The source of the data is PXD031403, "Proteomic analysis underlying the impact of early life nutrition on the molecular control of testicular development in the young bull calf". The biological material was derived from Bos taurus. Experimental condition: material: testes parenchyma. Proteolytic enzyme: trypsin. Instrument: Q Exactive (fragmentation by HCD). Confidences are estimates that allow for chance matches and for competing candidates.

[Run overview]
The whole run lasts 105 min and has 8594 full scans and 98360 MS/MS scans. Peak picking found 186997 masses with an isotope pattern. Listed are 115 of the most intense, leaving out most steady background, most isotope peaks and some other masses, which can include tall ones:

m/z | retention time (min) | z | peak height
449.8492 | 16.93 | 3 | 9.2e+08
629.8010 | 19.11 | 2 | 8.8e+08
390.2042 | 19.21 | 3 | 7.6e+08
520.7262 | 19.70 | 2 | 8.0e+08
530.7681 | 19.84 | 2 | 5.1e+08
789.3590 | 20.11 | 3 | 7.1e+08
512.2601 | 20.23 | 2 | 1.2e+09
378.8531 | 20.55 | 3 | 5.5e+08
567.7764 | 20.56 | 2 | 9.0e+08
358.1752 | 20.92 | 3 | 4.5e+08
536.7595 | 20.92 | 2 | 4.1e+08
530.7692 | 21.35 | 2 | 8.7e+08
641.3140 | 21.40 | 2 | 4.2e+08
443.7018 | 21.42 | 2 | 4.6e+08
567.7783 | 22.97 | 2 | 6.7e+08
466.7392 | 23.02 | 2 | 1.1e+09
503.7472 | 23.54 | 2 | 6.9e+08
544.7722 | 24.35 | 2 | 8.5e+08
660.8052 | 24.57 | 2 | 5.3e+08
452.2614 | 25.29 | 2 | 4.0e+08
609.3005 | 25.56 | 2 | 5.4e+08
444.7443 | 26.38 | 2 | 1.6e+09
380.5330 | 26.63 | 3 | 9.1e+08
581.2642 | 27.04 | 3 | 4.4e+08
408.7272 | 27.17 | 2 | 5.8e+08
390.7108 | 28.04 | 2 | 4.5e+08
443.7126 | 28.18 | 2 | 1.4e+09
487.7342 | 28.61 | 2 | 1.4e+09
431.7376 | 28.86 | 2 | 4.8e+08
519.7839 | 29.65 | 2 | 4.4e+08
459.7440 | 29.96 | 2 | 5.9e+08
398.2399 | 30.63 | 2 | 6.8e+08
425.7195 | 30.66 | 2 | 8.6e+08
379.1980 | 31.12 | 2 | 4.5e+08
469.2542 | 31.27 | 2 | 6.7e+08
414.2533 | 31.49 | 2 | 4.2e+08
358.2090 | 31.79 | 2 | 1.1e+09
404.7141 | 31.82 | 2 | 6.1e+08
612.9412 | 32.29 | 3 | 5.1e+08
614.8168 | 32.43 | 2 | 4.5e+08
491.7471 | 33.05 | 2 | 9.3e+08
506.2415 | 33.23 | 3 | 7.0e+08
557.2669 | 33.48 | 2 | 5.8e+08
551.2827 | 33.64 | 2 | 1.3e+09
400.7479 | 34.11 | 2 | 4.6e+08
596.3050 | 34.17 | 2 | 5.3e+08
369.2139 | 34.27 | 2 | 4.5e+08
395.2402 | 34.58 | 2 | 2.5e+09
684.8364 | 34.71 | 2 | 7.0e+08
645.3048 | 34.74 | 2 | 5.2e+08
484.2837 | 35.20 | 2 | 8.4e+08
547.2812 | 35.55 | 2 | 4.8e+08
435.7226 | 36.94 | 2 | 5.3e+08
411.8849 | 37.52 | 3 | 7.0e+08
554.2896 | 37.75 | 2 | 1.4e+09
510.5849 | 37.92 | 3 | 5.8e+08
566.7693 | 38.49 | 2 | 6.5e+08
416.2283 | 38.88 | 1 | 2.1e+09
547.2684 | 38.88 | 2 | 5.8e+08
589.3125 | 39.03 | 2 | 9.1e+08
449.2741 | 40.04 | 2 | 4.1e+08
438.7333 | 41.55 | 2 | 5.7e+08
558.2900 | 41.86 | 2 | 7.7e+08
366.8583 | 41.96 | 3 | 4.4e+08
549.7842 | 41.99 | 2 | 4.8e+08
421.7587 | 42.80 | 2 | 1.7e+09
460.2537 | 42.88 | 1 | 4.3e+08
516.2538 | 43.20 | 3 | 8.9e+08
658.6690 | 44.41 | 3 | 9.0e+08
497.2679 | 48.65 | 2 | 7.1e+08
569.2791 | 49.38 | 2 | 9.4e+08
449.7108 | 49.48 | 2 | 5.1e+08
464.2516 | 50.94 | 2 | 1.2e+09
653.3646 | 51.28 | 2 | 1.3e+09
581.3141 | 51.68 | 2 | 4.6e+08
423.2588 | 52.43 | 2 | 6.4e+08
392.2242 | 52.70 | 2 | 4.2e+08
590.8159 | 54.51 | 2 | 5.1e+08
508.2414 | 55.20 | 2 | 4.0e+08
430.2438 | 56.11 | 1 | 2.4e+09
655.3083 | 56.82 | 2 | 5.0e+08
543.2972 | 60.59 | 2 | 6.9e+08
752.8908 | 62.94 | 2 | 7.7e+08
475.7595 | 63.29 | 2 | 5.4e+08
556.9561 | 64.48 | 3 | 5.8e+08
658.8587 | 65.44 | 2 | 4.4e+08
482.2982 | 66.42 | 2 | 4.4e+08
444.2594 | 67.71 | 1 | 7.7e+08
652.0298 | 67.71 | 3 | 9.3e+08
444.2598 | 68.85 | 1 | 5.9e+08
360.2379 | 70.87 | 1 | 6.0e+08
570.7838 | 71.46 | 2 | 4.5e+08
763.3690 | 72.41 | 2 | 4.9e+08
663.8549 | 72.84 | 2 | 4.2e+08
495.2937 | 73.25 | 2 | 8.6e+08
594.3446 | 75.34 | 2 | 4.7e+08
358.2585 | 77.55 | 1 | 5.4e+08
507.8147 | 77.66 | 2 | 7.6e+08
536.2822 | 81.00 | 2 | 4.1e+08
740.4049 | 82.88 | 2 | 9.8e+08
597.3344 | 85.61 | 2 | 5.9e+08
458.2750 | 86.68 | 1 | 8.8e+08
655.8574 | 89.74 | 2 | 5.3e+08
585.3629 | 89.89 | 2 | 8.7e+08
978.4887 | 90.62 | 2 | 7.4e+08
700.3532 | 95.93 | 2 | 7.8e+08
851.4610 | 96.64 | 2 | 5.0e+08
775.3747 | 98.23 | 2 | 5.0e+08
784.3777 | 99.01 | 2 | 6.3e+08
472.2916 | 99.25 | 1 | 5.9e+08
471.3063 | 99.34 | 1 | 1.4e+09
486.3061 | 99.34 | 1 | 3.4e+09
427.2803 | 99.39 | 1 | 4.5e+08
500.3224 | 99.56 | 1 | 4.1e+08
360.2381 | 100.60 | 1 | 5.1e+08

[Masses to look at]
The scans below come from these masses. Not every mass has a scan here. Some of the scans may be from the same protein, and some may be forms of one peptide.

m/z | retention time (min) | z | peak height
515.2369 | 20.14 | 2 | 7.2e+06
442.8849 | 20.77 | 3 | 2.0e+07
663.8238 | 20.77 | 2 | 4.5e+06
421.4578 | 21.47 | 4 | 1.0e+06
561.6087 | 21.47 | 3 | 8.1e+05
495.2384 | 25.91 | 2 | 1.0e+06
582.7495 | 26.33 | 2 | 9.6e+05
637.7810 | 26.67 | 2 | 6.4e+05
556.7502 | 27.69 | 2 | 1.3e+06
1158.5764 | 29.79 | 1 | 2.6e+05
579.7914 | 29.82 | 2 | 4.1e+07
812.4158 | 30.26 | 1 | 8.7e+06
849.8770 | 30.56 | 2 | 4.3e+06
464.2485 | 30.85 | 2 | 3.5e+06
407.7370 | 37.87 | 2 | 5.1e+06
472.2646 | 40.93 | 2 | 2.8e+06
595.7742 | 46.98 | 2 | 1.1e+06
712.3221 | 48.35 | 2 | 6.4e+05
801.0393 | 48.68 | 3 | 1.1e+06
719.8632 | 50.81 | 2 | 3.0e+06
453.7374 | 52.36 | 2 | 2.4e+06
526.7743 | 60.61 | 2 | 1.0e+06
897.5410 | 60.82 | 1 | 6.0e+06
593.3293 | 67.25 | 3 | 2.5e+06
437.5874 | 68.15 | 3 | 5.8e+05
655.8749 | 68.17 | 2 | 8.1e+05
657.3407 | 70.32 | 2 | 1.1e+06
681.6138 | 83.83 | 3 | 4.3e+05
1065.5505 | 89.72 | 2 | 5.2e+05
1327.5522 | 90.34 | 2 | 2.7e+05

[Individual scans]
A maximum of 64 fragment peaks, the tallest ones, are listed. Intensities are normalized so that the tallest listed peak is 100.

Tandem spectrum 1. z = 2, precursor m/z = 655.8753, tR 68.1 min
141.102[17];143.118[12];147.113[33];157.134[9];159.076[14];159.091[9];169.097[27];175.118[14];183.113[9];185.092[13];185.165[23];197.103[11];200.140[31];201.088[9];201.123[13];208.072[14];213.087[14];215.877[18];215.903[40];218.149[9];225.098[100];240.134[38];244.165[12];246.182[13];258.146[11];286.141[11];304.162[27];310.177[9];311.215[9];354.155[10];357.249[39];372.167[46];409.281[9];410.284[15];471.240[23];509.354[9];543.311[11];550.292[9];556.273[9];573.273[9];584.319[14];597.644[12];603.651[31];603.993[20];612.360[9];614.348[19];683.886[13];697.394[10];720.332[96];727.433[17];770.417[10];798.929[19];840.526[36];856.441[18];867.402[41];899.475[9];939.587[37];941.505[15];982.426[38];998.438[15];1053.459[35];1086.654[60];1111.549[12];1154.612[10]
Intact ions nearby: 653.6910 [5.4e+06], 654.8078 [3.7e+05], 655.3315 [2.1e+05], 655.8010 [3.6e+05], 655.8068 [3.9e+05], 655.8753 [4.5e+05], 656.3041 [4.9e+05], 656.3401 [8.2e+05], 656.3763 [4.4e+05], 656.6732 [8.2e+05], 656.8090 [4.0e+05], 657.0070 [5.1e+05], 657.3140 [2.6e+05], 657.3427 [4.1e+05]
Call: SHFVLIAGEPLK (firm, 99%)
Source protein: Pirin (PIR, A6QQH1)
Assignments:
m/z 225.098: b2+
m/z 1086.654: y10+
m/z 372.167: b3+
m/z 357.249: y3+
m/z 939.587: y9+
m/z 840.526: y8+
m/z 147.113: y1+
m/z 471.240: b4+
m/z 614.348: y6+
m/z 727.433: y7+
m/z 584.319: b5+
m/z 543.311: y5+
m/z 197.103: a2+
m/z 354.155: b3-H2O+
m/z 612.360: y11++
Probable co-eluting peptide: GTVADFPGFDER, 2+, precursor 655.80. Ions: b2+ 159.076, y1+ 175.118, b3+ 258.146, y2+ 304.162, y6+ 720.332, y7+ 867.402, y8+ 982.426, y9+ 1053.459

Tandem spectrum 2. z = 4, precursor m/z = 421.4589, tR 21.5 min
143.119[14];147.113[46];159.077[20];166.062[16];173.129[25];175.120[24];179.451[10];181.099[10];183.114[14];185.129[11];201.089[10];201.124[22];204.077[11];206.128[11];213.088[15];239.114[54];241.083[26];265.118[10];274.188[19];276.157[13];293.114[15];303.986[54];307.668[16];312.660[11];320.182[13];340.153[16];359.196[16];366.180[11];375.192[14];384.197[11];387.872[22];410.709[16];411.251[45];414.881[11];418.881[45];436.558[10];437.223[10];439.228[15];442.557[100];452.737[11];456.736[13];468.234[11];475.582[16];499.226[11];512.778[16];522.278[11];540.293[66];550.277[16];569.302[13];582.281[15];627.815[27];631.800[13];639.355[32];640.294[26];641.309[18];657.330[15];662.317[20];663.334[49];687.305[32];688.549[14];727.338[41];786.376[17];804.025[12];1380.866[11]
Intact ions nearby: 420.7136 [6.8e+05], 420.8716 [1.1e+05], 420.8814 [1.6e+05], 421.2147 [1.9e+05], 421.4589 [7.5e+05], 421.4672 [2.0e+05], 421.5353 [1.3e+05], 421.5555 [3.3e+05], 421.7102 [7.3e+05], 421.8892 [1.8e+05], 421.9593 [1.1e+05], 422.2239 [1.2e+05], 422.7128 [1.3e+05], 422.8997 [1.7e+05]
Call: EEVASRDQEVEHVR (firm, 99%)
Source protein: Cingulin (CGN, F1MYN2)
Assignments:
m/z 442.557: y11+++
m/z 540.293: y4+
m/z 663.334: y11++
m/z 411.251: y3+
m/z 418.881: y10+++
m/z 639.355: y5+
m/z 627.815: y10++
m/z 241.083: b2-H2O+
m/z 175.120: y1+
m/z 274.188: y2+
m/z 475.582: y12+++
m/z 340.153: b3-H2O+
m/z 320.182: y5++
m/z 206.128: y3++
m/z 522.278: y4-H2O+
m/z 366.180: internal VEH

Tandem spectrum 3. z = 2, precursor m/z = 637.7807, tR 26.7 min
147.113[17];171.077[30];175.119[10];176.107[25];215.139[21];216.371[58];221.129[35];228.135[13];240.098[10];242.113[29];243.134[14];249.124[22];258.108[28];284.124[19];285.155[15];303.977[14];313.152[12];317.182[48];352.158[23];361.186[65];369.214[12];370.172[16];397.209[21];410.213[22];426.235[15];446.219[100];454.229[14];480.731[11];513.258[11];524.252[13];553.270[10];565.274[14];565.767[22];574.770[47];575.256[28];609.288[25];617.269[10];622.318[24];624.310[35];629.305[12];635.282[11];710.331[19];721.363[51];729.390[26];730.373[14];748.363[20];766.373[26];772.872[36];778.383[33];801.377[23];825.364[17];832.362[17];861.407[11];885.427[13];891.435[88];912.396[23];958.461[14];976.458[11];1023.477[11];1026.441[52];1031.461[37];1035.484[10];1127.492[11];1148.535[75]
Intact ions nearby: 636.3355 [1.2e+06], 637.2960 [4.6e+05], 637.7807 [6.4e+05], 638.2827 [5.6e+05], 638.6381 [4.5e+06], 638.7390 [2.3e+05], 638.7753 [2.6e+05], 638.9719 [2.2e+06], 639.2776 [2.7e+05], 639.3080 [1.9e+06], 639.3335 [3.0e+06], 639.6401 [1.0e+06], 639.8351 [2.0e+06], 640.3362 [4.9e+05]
Call: FTNSDTPN[Deamidated]SYK (good, 90%)
Source protein: Torsin-1A-interacting protein 1 (TOR1AIP1, F1N4E5)
Assignments:
m/z 1026.441: y9+
m/z 221.129: a2+
m/z 609.288: y5+
m/z 912.396: y8+
m/z 249.124: b2+
m/z 397.209: y3+
m/z 710.331: y6+
m/z 147.113: y1+
m/z 825.364: y7+
m/z 1127.492: y10+

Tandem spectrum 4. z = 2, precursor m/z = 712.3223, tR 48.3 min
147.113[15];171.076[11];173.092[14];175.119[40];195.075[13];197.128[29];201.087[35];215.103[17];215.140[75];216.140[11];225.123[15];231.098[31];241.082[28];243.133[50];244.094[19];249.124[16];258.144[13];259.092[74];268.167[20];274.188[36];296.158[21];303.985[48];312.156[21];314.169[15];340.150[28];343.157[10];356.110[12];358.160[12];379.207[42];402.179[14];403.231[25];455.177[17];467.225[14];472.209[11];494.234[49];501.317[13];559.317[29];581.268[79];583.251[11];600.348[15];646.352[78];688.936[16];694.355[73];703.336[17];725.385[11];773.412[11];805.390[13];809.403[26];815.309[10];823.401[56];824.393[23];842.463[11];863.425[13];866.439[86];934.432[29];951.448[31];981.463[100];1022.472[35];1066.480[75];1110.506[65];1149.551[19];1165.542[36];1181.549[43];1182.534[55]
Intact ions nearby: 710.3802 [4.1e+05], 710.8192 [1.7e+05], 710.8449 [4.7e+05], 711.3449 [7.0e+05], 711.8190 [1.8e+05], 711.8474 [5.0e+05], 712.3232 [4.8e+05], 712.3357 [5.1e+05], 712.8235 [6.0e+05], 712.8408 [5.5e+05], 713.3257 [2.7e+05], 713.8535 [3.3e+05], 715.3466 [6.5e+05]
Call: EEVDQELSN[Deamidated]GFR (firm, 99%)
Source protein: Torsin-1A-interacting protein 1 (TOR1AIP1, F1N4E5)
Assignments:
m/z 581.268: y5+
m/z 1066.480: y9+
m/z 259.092: b2+
m/z 694.355: y6+
m/z 823.401: y7+
m/z 494.234: y4+
m/z 379.207: y3+
m/z 175.119: y1+
m/z 1165.542: y10+
m/z 951.448: y8+
m/z 231.098: a2+
m/z 934.432: y8-NH3+
m/z 340.150: b3-H2O+
m/z 241.082: b2-H2O+
m/z 455.177: b4-H2O+
m/z 467.225: y8-H2O++
m/z 805.390: y7-H2O+
m/z 358.160: b3+

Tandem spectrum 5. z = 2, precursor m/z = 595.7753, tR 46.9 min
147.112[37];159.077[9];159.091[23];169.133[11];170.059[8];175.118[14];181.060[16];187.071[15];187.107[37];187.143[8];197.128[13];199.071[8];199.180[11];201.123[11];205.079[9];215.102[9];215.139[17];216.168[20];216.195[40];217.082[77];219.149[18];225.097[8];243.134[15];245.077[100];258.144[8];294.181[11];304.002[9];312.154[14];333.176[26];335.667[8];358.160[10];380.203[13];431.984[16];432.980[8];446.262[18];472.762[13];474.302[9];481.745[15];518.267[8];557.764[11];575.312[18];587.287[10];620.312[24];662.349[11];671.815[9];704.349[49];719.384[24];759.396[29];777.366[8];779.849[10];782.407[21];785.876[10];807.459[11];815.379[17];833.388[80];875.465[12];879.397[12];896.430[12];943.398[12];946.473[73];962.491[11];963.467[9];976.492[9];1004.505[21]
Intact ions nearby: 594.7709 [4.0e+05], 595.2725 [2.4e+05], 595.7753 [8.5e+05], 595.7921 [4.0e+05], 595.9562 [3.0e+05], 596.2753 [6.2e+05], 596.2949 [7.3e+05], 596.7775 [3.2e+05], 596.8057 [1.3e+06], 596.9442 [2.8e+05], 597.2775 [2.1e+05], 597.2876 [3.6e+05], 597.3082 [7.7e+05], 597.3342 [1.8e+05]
Call: DELEEELGEK (firm, 99%)
Source protein: Cingulin (CGN, F1MYN2)
Assignments:
m/z 245.077: b2+
m/z 833.388: y7+
m/z 217.082: a2+
m/z 946.473: y8+
m/z 704.349: y6+
m/z 147.112: y1+
m/z 333.176: y3+
m/z 575.312: y5+
m/z 446.262: y4+
m/z 815.379: y7-H2O+
m/z 215.139: internal EL-CO
m/z 243.134: internal EL
m/z 187.071: internal GE
m/z 358.160: b3+
m/z 159.077: internal GE-CO
m/z 258.144: y2-H2O+

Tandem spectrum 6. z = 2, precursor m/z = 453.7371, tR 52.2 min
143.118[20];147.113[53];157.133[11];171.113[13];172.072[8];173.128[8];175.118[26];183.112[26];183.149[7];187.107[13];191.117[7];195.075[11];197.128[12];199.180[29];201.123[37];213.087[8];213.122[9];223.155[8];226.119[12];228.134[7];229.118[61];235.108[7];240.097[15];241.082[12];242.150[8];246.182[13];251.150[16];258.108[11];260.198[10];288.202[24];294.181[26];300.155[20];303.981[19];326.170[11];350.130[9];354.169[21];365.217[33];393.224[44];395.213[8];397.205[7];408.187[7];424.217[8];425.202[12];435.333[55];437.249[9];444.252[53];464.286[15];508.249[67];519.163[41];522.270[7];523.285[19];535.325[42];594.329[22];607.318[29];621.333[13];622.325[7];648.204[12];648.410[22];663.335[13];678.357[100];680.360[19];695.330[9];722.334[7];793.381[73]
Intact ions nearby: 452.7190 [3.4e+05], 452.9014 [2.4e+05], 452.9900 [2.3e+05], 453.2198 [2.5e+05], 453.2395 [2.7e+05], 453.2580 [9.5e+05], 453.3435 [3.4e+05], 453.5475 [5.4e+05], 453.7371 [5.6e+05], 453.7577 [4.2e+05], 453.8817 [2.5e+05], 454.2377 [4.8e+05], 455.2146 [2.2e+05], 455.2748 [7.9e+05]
Call: LDAVDFAR (firm, 99%)
Source protein: Transferrin receptor protein 1 (TFRC, A0AAA9U1C1)
Assignments:
m/z 678.357: y6+
m/z 793.381: y7+
m/z 508.249: y4+
m/z 229.118: b2+
m/z 393.224: y3+
m/z 201.123: a2+
m/z 607.318: y5+
m/z 175.118: y1+
m/z 300.155: b3+
Probable co-eluting peptide: QEIAVAFK, 2+, precursor 453.26. Ions: y1+ 147.113, b2+ 258.108, y2+ 294.181, y3+ 365.217, y4+ 464.286, y5+ 535.325, y6+ 648.410

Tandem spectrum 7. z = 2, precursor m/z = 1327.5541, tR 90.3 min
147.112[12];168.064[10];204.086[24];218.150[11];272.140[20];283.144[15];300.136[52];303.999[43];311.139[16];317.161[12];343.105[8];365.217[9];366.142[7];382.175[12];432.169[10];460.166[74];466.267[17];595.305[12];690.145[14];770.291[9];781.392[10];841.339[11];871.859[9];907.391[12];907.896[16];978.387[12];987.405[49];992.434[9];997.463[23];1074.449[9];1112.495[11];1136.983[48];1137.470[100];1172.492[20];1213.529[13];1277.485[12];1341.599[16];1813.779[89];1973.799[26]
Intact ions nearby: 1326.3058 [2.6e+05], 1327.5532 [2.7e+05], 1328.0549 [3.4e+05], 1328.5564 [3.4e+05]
Call: FYAP[Oxidation]WC[Carbamidomethyl]PSC[Carbamidomethyl]QQTDSEWETFAK (tentative, 55%); FYAPW[Oxidation]C[Carbamidomethyl]PSC[Carbamidomethyl]QQTDSEWETFAK (speculative, 20%)
The fragments leave the site open.
Source protein: TMX4 protein (TMX4, A6H732), if the peptide is right
Assignments (first sequence):
m/z 1813.779: y15+
m/z 460.166: internal P[Oxidation]WC[Carbamidomethyl]
m/z 300.136: internal P[Oxidation]W
m/z 987.405: y16++
m/z 1136.983: y18++
m/z 1973.799: y16+
m/z 997.463: y8+
m/z 1172.492: y19++
m/z 272.140: internal P[Oxidation]W-CO
m/z 466.267: y4+
m/z 1341.599: y11+
m/z 907.896: y15++ iso1
m/z 311.139: b2+
m/z 283.144: a2+
m/z 1213.529: y10+
m/z 978.387: y16-H2O++
m/z 147.112: y1+
m/z 907.391: y15++
m/z 595.305: y5+
m/z 382.175: b3+
m/z 841.339: b6+
m/z 1112.495: y9+
m/z 218.150: y2+
m/z 781.392: y6+
m/z 365.217: y3+

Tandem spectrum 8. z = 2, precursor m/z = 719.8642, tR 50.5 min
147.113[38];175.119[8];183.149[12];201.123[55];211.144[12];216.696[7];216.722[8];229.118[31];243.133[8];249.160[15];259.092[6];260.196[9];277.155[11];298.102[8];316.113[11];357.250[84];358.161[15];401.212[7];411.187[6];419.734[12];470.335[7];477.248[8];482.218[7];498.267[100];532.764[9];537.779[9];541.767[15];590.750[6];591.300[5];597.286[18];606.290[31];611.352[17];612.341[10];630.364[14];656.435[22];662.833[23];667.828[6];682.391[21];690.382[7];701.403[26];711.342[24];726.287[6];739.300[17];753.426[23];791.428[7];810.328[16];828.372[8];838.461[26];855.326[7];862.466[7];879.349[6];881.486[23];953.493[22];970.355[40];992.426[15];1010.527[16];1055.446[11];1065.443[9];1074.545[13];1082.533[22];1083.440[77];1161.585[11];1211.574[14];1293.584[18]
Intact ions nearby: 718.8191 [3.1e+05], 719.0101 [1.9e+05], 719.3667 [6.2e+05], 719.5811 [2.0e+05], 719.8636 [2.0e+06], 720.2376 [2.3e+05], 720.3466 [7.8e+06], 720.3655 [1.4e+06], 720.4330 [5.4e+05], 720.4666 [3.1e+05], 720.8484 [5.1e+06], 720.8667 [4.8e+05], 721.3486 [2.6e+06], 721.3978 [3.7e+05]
Call: EADLEQAALPPER (firm, 99%)
Source protein: TMX4 protein (TMX4, A6H732)
Assignments:
m/z 498.267: y4+
m/z 711.342: precursor-NH3++
m/z 881.486: y8+
m/z 753.426: y7+
m/z 682.391: y6+
m/z 611.352: y5+
m/z 1010.527: y9+
m/z 358.161: internal DLE
m/z 316.113: b3+
m/z 828.372: b8+
m/z 298.102: b3-H2O+
m/z 175.119: y1+
m/z 401.212: y3+
m/z 411.187: b4-H2O+

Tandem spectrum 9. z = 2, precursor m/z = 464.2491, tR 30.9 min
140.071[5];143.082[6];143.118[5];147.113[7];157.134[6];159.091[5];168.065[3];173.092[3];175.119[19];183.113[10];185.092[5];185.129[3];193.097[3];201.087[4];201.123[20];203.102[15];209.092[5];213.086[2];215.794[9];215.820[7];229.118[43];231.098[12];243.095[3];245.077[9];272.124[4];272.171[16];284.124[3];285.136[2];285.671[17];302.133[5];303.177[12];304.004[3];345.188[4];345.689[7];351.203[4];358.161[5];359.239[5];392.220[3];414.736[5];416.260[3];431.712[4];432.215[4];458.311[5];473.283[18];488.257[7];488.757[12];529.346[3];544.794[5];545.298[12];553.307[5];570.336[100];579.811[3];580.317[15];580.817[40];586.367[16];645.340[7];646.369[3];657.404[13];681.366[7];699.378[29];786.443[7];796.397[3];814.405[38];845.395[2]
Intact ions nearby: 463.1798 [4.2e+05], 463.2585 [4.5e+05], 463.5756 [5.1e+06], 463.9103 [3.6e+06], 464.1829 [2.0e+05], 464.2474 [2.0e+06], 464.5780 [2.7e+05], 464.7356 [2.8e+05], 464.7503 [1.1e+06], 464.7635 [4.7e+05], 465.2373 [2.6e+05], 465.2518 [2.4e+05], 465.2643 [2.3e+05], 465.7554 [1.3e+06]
Call: IDEPGLQR (firm, 99%)
Source protein: Xaa-Pro dipeptidase (PEPD, A0AAA9U062)
Assignments:
m/z 570.336: y5+
m/z 229.118: b2+
m/z 814.405: y7+
m/z 699.378: y6+
m/z 201.123: a2+
m/z 175.119: y1+
m/z 473.283: y4+
m/z 285.671: y5++
m/z 303.177: y2+
m/z 245.077: internal DE
m/z 681.366: y6-H2O+
m/z 358.161: b3+
m/z 553.307: y5-NH3+
m/z 796.397: y7-H2O+
m/z 284.124: internal EPG
m/z 416.260: y3+

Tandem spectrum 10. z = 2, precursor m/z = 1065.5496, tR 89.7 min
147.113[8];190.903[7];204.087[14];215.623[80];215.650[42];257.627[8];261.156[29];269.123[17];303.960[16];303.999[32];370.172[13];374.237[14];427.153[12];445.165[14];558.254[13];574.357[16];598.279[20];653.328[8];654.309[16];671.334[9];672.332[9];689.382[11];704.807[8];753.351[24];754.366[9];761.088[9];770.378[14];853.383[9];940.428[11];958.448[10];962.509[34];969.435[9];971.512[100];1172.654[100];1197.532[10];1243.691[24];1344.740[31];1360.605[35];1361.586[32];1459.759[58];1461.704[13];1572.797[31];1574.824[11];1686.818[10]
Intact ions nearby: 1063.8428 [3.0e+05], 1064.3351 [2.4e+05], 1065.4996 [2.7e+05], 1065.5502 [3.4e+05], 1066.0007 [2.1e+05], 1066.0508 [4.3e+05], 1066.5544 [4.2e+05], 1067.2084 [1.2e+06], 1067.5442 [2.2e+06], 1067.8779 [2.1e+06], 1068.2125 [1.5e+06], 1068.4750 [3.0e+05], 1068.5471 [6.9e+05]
Call: TSPGNTIDTAPLSSVDSLINK (firm, 99%)
Source protein: Cingulin (CGN, F1MYN2)
Assignments:
m/z 971.512: y19++
m/z 1172.654: y11+
m/z 1459.759: y14+
m/z 962.509: y9+
m/z 1344.740: y13+
m/z 261.156: y2+
m/z 1243.691: y12+
m/z 269.123: internal PGN
m/z 654.309: b7-NH3+
m/z 574.357: y5+
m/z 374.237: y3+
m/z 558.254: b6+
m/z 370.172: internal PGNT
m/z 689.382: y6+
m/z 958.448: b10+
m/z 671.334: b7+
m/z 147.113: y1+
m/z 653.328: b7-H2O+

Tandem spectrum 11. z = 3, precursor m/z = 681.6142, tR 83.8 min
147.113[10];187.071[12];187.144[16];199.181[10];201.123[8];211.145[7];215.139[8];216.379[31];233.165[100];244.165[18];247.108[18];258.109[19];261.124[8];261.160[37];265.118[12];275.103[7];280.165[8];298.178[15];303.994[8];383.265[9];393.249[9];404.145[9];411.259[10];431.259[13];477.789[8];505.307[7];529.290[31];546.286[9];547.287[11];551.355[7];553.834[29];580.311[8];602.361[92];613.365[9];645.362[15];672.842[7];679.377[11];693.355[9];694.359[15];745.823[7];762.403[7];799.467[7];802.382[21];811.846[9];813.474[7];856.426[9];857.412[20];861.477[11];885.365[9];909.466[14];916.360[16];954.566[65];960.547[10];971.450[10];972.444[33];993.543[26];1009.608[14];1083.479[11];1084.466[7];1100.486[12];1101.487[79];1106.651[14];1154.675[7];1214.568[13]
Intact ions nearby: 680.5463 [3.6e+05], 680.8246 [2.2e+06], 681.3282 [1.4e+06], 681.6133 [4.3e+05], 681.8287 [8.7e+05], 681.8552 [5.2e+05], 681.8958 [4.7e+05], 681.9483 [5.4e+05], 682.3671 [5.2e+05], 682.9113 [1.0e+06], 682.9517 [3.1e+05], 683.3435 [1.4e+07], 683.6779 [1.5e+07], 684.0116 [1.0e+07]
Call: EYEMESLFEHYC[Carbamidomethyl]YSR (tentative, 60%)
Source protein: Xaa-Pro dipeptidase (PEPD, A0AAA9U062), if the peptide is right
Assignments:
m/z 265.118: a2+
m/z 885.365: y6+
m/z 404.145: b3-H2O+
m/z 745.823: y11++
m/z 275.103: b2-H2O+
Probable co-eluting peptide: FLEDYFDGNLK, 2+, precursor 680.82. Ions: y1+ 147.113, b2+ 261.160, y4+ 431.259, y5+ 546.286, y6+ 693.355, y7+ 856.426, y8+ 971.450, y9+ 1100.486

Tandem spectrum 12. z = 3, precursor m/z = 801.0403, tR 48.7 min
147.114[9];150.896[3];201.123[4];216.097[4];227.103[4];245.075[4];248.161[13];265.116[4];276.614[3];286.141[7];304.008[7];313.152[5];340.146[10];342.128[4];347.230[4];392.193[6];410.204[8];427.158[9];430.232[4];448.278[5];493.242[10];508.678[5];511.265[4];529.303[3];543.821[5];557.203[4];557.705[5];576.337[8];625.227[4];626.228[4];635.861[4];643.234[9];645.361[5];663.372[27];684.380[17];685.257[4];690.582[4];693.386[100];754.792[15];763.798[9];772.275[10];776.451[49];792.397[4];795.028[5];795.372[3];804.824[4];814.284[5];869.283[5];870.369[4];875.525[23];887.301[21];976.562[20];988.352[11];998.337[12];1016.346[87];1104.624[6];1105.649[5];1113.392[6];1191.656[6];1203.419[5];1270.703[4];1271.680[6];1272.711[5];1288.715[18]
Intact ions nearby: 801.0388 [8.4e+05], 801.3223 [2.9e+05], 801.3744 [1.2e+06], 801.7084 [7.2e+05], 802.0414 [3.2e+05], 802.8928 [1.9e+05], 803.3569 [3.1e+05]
Call: DSHSSEEDEPPSQTVLSQTVTK (firm, 99%)
Source protein: Torsin-1A-interacting protein 1 (TOR1AIP1, F1N4E5)
Assignments:
m/z 693.386: y13++
m/z 1016.346: b9+
m/z 776.451: y7+
m/z 663.372: y6+
m/z 875.525: y8+
m/z 887.301: b8+
m/z 976.562: y9+
m/z 1288.715: y12+
m/z 684.380: y13-H2O++
m/z 754.792: b14-H2O++
m/z 248.161: y2+
m/z 998.337: b9-H2O+
m/z 988.352: a9+
m/z 772.275: b7+
m/z 147.114: y1+
m/z 643.234: b6+
m/z 763.798: b14++
m/z 427.158: b4+
m/z 410.204: internal PPSQ
m/z 576.337: y5+
m/z 1113.392: b10+
m/z 1271.680: y12-NH3+
m/z 1104.624: y10+
m/z 1191.656: y11+
m/z 508.678: b9++
m/z 448.278: y4+
m/z 645.361: y6-H2O+
m/z 869.283: b8-H2O+
m/z 795.028: precursor-H2O+++
m/z 313.152: internal PSQ
m/z 430.232: internal LSQT
m/z 201.123: internal TV
m/z 1270.703: y12-H2O+
m/z 625.227: b6-H2O+
m/z 347.230: y3+
m/z 635.861: y12-H2O++
m/z 342.128: internal DEP
m/z 804.824: b15-NH3++
m/z 245.075: internal ED
m/z 216.097: internal SQ
m/z 227.103: internal EP
m/z 557.203: b10++
m/z 795.372: precursor-NH3+++

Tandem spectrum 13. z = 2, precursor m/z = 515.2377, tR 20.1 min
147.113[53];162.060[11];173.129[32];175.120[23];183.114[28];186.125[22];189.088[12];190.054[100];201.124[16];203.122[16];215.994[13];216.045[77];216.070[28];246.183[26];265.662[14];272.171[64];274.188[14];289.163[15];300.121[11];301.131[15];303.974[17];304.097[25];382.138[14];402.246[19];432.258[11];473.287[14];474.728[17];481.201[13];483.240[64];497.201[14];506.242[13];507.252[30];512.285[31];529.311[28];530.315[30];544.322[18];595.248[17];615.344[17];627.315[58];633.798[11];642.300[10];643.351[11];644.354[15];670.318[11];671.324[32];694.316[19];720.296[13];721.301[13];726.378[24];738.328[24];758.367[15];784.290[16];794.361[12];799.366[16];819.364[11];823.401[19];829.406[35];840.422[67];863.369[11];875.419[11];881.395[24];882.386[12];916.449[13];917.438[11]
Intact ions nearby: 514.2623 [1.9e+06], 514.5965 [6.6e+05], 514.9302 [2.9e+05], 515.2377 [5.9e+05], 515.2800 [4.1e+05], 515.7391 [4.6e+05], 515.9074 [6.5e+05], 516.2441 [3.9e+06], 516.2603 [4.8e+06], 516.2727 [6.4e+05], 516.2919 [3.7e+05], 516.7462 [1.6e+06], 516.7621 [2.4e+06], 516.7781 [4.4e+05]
Call: [Acetyl]-M[Oxidation]NVDHEVK (firm, 99%)
Source protein: Costars family protein ABRACL (ABRACL, Q3ZBN0)
Assignments:
m/z 190.054: b1+
m/z 840.422: y7+
m/z 483.240: precursor-CH4SO++
m/z 627.315: y5+
m/z 147.113: y1+
m/z 512.285: y4+
m/z 246.183: y2+
m/z 304.097: b2+
m/z 726.378: y6+
m/z 823.401: y7-NH3+
m/z 784.290: b6+
m/z 382.138: internal DHE
m/z 720.296: b6-CH4SO+
m/z 162.060: a1+
m/z 819.364: b7-CH4SO+

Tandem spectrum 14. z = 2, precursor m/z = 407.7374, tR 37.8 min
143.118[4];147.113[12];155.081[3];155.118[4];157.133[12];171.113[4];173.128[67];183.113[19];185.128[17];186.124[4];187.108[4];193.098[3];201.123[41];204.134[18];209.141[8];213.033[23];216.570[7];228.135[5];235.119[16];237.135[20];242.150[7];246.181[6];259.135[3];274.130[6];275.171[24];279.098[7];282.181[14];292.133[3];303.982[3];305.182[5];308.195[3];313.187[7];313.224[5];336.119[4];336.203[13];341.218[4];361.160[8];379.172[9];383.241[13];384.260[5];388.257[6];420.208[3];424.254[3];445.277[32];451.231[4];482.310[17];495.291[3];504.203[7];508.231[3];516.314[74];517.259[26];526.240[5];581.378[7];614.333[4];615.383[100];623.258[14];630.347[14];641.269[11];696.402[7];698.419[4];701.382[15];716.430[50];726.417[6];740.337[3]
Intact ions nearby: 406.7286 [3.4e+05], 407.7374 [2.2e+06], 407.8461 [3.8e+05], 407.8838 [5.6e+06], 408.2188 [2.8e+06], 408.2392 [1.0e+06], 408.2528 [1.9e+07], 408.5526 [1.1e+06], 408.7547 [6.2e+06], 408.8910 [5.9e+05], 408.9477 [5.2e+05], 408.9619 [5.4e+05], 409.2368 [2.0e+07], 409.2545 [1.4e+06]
Call: IALPDASK (good, 90%)
Source protein: Dynactin subunit 3 (DCTN3, Q0P5A1)
Assignments:
m/z 517.259: y5+
m/z 185.128: b2+
m/z 701.382: y7+
m/z 630.347: y6+
m/z 147.113: y1+
m/z 157.133: a2+
m/z 305.182: y3+
m/z 420.208: y4+
m/z 259.135: y5++
Probable co-eluting peptide: HPGSFDVVHVK, 3+, precursor 407.88. Ions: b2+ 235.119, y2+ 246.181, b4+ 379.172, y3+ 383.241, y4+ 482.310, b5+ 526.240, y5+ 581.378, b6+ 641.269, y6+ 696.402, b7+ 740.337

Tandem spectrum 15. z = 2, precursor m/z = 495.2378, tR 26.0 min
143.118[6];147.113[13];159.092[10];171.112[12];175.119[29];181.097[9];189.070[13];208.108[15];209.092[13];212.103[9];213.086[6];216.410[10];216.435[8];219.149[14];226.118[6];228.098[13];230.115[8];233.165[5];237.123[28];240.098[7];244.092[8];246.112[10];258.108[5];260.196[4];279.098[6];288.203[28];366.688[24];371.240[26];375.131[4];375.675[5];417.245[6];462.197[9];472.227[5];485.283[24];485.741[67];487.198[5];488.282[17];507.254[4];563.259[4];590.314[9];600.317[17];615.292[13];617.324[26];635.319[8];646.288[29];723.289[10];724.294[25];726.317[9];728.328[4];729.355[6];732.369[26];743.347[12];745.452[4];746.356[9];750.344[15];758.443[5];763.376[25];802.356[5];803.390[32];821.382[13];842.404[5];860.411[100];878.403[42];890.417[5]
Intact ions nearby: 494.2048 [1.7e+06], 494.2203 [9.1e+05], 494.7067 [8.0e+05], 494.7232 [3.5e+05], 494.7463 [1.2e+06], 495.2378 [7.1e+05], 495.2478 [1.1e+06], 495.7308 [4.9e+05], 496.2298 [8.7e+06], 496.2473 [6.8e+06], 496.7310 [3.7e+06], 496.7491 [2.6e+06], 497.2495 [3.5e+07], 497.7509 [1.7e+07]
Call: QEPGASWSK (fair, 80%)
Source protein: Tether containing UBX domain for GLUT4 (ASPSCR1, A5PK76), if the peptide is right
Assignments:
m/z 732.369: y7+
m/z 366.688: y7++
m/z 147.113: y1+
m/z 159.092: immonium W
m/z 230.115: a2+
m/z 635.319: y6+
m/z 240.098: b2-H2O+
m/z 258.108: b2+
m/z 507.254: y4+
Probable co-eluting peptide: MGGEEAEIR, 2+, precursor 496.23. Ions: y1+ 175.119, b2+ 189.070, y2+ 288.203, b4+ 375.131, y3+ 417.245, y4+ 488.282, y5+ 617.324, y7+ 803.390, y8+ 860.411

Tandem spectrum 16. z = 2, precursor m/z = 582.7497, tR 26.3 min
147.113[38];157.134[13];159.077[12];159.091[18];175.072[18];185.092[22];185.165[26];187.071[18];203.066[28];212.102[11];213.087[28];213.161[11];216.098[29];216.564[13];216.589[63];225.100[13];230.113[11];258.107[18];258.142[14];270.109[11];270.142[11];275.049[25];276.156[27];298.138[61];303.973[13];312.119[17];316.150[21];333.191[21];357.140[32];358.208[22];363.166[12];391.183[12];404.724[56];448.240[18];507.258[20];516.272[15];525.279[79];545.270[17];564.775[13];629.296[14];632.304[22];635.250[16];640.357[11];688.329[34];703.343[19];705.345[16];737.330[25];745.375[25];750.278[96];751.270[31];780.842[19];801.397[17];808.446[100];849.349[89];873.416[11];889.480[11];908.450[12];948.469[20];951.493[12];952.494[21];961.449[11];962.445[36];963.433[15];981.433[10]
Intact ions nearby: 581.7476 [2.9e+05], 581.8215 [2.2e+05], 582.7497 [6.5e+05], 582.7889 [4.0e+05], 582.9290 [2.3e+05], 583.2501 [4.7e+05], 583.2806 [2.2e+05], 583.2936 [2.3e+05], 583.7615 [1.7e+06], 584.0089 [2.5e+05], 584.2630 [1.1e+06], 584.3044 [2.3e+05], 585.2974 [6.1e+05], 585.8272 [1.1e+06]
Call: DSLVDDEDEK (firm, 99%)
Source protein: TMX4 protein (TMX4, A6H732)
Assignments:
m/z 750.278: y6+
m/z 849.349: y7+
m/z 298.138: b3-H2O+
m/z 147.113: y1+
m/z 203.066: b2+
m/z 276.156: y2+
m/z 316.150: b3+
m/z 175.072: a2+
m/z 635.250: y5+
m/z 258.142: y2-H2O+
m/z 391.183: y3+

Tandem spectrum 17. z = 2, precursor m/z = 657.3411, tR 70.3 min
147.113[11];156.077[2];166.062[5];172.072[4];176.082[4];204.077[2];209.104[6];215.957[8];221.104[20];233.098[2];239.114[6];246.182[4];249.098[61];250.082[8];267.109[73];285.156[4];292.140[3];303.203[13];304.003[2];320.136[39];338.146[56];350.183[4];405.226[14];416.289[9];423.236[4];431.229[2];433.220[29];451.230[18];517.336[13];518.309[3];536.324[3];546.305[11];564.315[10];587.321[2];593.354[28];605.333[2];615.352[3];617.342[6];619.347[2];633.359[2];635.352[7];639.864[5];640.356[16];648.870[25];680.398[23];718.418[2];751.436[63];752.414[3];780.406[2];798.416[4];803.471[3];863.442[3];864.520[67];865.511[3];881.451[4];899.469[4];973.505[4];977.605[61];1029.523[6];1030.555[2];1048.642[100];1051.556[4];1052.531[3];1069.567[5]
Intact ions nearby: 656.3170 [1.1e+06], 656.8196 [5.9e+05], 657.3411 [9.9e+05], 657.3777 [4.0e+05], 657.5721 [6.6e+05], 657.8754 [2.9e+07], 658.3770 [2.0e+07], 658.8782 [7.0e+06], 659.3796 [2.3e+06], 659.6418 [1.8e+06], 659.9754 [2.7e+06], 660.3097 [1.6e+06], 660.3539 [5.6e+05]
Call: NGIGEYSLYIGK (good, 90%)
Source protein: Serum amyloid P-component (APCS, Q3T004)
Assignments:
m/z 680.398: y6+
m/z 147.113: y1+
m/z 1029.523: y9+
m/z 172.072: b2+
m/z 285.156: b3+
Probable co-eluting peptide: EHALLAYTLGVK, 2+, precursor 657.87. Ions: y2+ 246.182, b2+ 267.109, y3+ 303.203, b3+ 338.146, y4+ 416.289, b4+ 451.230, y5+ 517.336, b5+ 564.315, b6+ 635.352, y7+ 751.436, b7+ 798.416, y8+ 864.520, b8+ 899.469, y9+ 977.605, y10+ 1048.642, b10+ 1069.567

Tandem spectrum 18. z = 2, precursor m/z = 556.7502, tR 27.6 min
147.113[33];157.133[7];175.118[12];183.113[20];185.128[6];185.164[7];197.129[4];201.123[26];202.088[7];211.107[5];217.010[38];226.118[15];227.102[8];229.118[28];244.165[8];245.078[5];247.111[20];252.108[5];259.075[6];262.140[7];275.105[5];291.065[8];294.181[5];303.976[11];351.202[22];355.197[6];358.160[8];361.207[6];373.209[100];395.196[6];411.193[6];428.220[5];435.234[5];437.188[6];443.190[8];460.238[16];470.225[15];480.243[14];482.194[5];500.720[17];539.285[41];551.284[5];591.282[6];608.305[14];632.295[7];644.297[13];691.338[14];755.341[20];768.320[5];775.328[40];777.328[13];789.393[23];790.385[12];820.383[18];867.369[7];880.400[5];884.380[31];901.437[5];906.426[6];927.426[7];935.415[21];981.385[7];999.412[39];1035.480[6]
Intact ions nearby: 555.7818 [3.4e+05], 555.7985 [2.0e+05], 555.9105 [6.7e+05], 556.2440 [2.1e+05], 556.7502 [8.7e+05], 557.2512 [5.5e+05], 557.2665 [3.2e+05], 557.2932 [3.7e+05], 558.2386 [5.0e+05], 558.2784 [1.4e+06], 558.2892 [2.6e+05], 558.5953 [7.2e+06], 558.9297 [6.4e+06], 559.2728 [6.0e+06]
Call: LDEM[Oxidation]QEGFK (firm, 99%)
Source protein: PTB domain-containing engulfment adapter protein 1 (A0AAA9TVE3)
Assignments:
m/z 999.412: y8+
m/z 147.113: y1+
m/z 884.380: y7+
m/z 229.118: b2+
m/z 201.123: a2+
m/z 351.202: y3+
m/z 935.415: y8-CH4SO+
m/z 755.341: y6+
m/z 820.383: y7-CH4SO+
m/z 480.243: y4+
m/z 608.305: y5+
m/z 691.338: y6-CH4SO+
m/z 358.160: b3+
m/z 591.282: y5-NH3+
m/z 294.181: y2+
m/z 211.107: b2-H2O+

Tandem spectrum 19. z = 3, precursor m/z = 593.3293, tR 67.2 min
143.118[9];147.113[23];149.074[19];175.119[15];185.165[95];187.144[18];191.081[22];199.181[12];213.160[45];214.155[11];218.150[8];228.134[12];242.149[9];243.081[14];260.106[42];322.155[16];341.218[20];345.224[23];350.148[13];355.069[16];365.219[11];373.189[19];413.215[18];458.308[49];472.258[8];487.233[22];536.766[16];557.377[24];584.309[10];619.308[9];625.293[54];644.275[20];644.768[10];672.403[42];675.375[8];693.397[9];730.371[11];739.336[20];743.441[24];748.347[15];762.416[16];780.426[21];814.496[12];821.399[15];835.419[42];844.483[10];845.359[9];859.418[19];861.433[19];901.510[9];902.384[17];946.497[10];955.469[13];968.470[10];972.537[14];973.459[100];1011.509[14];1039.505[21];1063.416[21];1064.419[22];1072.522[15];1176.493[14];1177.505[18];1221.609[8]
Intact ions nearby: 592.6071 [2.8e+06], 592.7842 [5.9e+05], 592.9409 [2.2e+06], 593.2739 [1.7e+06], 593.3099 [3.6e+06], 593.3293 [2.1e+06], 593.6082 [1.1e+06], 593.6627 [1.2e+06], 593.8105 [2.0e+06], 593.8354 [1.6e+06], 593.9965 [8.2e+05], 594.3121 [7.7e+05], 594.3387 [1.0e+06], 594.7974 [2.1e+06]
Call: LLEHTVSPSAADVLVAR (firm, 99%)
Source protein: Tether containing UBX domain for GLUT4 (ASPSCR1, A5PK76)
Assignments:
m/z 458.308: y4+
m/z 672.403: y6+
m/z 743.441: y7+
m/z 557.377: y5+
m/z 345.224: y3+
m/z 780.426: b7+
m/z 762.416: b7-H2O+
m/z 175.119: y1+
m/z 199.181: a2+
m/z 946.497: b9-H2O+
m/z 901.510: y9+
m/z 693.397: b6+
m/z 1221.609: b12+
m/z 675.375: b6-H2O+

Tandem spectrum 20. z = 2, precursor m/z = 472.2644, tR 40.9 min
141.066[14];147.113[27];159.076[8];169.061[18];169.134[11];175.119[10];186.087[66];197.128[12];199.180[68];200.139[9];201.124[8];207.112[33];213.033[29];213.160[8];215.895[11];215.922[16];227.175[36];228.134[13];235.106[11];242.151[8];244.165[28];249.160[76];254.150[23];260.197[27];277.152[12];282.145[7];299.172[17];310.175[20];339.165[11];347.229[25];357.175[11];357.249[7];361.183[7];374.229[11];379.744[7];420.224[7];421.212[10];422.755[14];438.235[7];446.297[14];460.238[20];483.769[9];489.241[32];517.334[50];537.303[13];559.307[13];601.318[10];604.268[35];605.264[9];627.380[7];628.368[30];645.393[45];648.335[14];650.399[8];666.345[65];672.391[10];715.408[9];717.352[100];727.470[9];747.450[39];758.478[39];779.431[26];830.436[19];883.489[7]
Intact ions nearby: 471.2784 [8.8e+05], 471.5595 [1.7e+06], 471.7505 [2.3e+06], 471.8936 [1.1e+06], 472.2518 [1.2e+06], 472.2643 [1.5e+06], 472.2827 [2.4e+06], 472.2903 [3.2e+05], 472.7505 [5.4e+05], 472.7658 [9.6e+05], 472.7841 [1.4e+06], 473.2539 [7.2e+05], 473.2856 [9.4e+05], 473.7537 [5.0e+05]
Call: LLLDQGER (firm, 99%)
Source protein: Cingulin (CGN, F1MYN2)
Assignments:
m/z 717.352: y6+
m/z 199.180: a2+
m/z 227.175: b2+
m/z 604.268: y5+
m/z 489.241: y4+
m/z 830.436: y7+
m/z 357.175: internal LDQ
m/z 175.119: y1+
m/z 361.183: y3+

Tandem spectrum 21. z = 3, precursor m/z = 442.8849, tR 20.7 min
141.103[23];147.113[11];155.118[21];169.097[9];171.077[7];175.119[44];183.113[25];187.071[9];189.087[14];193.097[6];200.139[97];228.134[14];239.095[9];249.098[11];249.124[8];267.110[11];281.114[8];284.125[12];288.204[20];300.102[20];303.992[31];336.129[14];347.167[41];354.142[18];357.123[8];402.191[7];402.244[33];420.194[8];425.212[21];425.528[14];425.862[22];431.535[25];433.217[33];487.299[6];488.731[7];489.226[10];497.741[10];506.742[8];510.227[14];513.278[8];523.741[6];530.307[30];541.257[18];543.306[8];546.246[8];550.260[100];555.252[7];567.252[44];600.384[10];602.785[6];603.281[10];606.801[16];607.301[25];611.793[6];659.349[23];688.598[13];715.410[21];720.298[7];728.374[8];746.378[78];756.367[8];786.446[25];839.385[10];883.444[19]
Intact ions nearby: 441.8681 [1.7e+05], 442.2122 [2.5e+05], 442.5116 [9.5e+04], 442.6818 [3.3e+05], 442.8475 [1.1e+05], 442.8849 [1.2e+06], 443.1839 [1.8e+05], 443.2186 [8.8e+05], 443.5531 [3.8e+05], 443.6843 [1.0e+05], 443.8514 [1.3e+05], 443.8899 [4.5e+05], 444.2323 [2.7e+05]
Call: NLSEHSEQNLR (firm, 99%)
Source protein: TMX4 protein (TMX4, A6H732)
Assignments:
m/z 550.260: y9++
m/z 200.139: a2+
m/z 746.378: y6+
m/z 175.119: y1+
m/z 402.244: y3+
m/z 433.217: y7-H2O++
m/z 530.307: y4+
m/z 659.349: y5+
m/z 288.204: y2+
m/z 883.444: y7+
m/z 354.142: internal SEH
m/z 541.257: y9-H2O++
m/z 606.801: y10++
m/z 336.129: internal SEH-H2O
m/z 228.134: b2+
m/z 267.110: internal EH
m/z 249.098: internal EH-H2O
m/z 497.741: y8-H2O++
m/z 728.374: y6-H2O+
m/z 513.278: y4-NH3+
m/z 506.742: y8++

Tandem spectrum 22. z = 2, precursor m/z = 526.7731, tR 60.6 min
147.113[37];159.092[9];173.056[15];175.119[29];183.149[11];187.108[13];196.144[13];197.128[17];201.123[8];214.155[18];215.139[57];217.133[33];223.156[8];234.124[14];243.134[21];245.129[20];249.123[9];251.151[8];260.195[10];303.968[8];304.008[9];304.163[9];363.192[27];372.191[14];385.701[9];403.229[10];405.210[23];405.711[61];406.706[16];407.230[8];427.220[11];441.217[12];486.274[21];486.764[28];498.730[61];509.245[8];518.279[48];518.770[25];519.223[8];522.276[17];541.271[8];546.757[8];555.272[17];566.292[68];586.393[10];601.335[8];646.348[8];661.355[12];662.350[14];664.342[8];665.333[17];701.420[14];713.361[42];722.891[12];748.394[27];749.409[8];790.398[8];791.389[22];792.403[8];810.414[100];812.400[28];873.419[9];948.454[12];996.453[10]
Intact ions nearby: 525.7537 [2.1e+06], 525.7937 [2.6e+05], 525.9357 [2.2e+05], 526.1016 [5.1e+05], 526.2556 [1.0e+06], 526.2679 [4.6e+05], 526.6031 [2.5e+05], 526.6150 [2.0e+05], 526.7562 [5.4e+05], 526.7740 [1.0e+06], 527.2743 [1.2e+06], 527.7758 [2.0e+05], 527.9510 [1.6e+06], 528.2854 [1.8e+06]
Call: LEPFYVER (firm, 99%)
Source protein: dipeptidyl-peptidase IV (DPP8, F1N1L4)
Assignments:
m/z 810.414: y6+
m/z 566.292: y4+
m/z 405.711: y6++
m/z 215.139: a2+
m/z 713.361: y5+
m/z 175.119: y1+
m/z 243.134: b2+
m/z 403.229: y3+
m/z 304.163: y2+
m/z 792.403: y6-H2O+

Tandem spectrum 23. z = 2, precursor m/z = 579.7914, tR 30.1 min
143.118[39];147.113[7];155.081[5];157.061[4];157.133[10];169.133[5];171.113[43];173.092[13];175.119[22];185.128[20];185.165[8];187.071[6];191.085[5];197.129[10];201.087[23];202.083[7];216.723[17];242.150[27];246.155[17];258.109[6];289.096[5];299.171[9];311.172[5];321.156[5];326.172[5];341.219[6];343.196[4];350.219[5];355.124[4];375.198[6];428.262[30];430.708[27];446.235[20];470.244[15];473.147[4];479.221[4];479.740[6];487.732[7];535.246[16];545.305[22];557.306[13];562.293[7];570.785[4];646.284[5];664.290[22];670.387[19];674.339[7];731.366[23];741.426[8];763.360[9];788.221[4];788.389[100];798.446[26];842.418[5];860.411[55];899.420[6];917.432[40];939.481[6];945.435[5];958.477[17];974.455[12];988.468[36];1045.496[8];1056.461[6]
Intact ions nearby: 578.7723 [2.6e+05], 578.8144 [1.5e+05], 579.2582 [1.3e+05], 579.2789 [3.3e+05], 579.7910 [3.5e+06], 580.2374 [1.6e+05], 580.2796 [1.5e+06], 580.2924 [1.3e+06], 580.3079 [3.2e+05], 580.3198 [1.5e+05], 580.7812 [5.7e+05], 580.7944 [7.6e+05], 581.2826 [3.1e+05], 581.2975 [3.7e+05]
Call: GLAEGGEVAEAR (firm, 99%)
Source protein: Cingulin (CGN, F1MYN2)
Assignments:
m/z 788.389: y8+
m/z 171.113: b2+
m/z 917.432: y9+
m/z 143.118: a2+
m/z 988.468: y10+
m/z 242.150: b3+
m/z 731.366: y7+
m/z 201.087: internal AE
m/z 545.305: y5+
m/z 175.119: y1+
m/z 446.235: y4+
m/z 185.128: internal LA
m/z 246.155: y2+
m/z 173.092: internal AE-CO
m/z 157.133: internal LA-CO
m/z 674.339: y6+
m/z 375.198: y3+
m/z 187.071: internal EG
m/z 899.420: y9-H2O+
m/z 258.109: internal AEG
m/z 570.785: precursor-H2O++
Probable co-eluting peptide: SNC[Carbamidomethyl]GALEPGVR, 2+, precursor 580.28. Ions: b2+ 202.083, y4+ 428.262, y5+ 557.306, y6+ 670.387, y7+ 741.426, y8+ 798.446, y9+ 958.477

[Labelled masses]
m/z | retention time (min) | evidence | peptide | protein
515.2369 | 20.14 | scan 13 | [Acetyl]-M[Oxidation]NVDHEVK | ABRACL
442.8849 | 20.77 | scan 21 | NLSEHSEQNLR | TMX4
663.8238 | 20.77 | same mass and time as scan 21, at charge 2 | NLSEHSEQNLR | TMX4
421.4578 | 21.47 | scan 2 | EEVASRDQEVEHVR | CGN
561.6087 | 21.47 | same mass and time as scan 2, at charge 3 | EEVASRDQEVEHVR | CGN
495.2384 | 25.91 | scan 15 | QEPGASWSK (uncertain) | ASPSCR1, if the peptide is right
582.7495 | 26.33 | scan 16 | DSLVDDEDEK | TMX4
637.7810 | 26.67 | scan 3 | FTNSDTPN[Deamidated]SYK | TOR1AIP1
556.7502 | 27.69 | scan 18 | LDEM[Oxidation]QEGFK | PTB domain-containing engulfment adapter protein 1 (A0AAA9TVE3)
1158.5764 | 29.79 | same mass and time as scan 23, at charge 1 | GLAEGGEVAEAR | CGN
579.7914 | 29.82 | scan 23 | GLAEGGEVAEAR | CGN
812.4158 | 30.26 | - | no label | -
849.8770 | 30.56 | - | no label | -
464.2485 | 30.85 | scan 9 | IDEPGLQR | PEPD
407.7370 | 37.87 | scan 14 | IALPDASK | DCTN3
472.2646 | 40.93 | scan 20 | LLLDQGER | CGN
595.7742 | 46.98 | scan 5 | DELEEELGEK | CGN
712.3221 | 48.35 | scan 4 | EEVDQELSN[Deamidated]GFR | TOR1AIP1
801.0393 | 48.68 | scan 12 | DSHSSEEDEPPSQTVLSQTVTK | TOR1AIP1
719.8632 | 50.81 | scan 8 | EADLEQAALPPER | TMX4
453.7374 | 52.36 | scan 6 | LDAVDFAR | TFRC
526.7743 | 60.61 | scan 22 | LEPFYVER | DPP8
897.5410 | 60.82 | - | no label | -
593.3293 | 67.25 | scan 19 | LLEHTVSPSAADVLVAR | ASPSCR1
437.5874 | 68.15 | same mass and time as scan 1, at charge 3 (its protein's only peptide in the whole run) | SHFVLIAGEPLK | PIR (rests on one peptide)
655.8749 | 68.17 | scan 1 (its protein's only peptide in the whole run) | SHFVLIAGEPLK | PIR (rests on one peptide)
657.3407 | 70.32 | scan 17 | NGIGEYSLYIGK | APCS
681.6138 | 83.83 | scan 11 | EYEMESLFEHYC[Carbamidomethyl]YSR (uncertain) | PEPD, if the peptide is right
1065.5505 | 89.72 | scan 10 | TSPGNTIDTAPLSSVDSLINK | CGN
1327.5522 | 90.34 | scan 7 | FYAP[Oxidation]WC[Carbamidomethyl]PSC[Carbamidomethyl]QQTDSEWETFAK (uncertain) | TMX4, if the peptide is right

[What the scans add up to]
- Scans 2, 5, 10, 20 and 23: 5 peptides of Cingulin (CGN, F1MYN2). These scans cover residues 179-199, 438-445, 515-528, 606-615 and 757-768 of its 1209 residues.
- Scans 3, 4 and 12: 3 peptides of Torsin-1A-interacting protein 1 (TOR1AIP1, F1N4E5). These scans cover residues 155-176, 476-487 and 557-567 of its 600 residues.
- Scans 8, 16 and 21: 3 peptides of TMX4 protein (TMX4, A6H732). These scans cover residues 25-37, 222-232 and 259-268 of its 348 residues. Scan 7 may belong here too.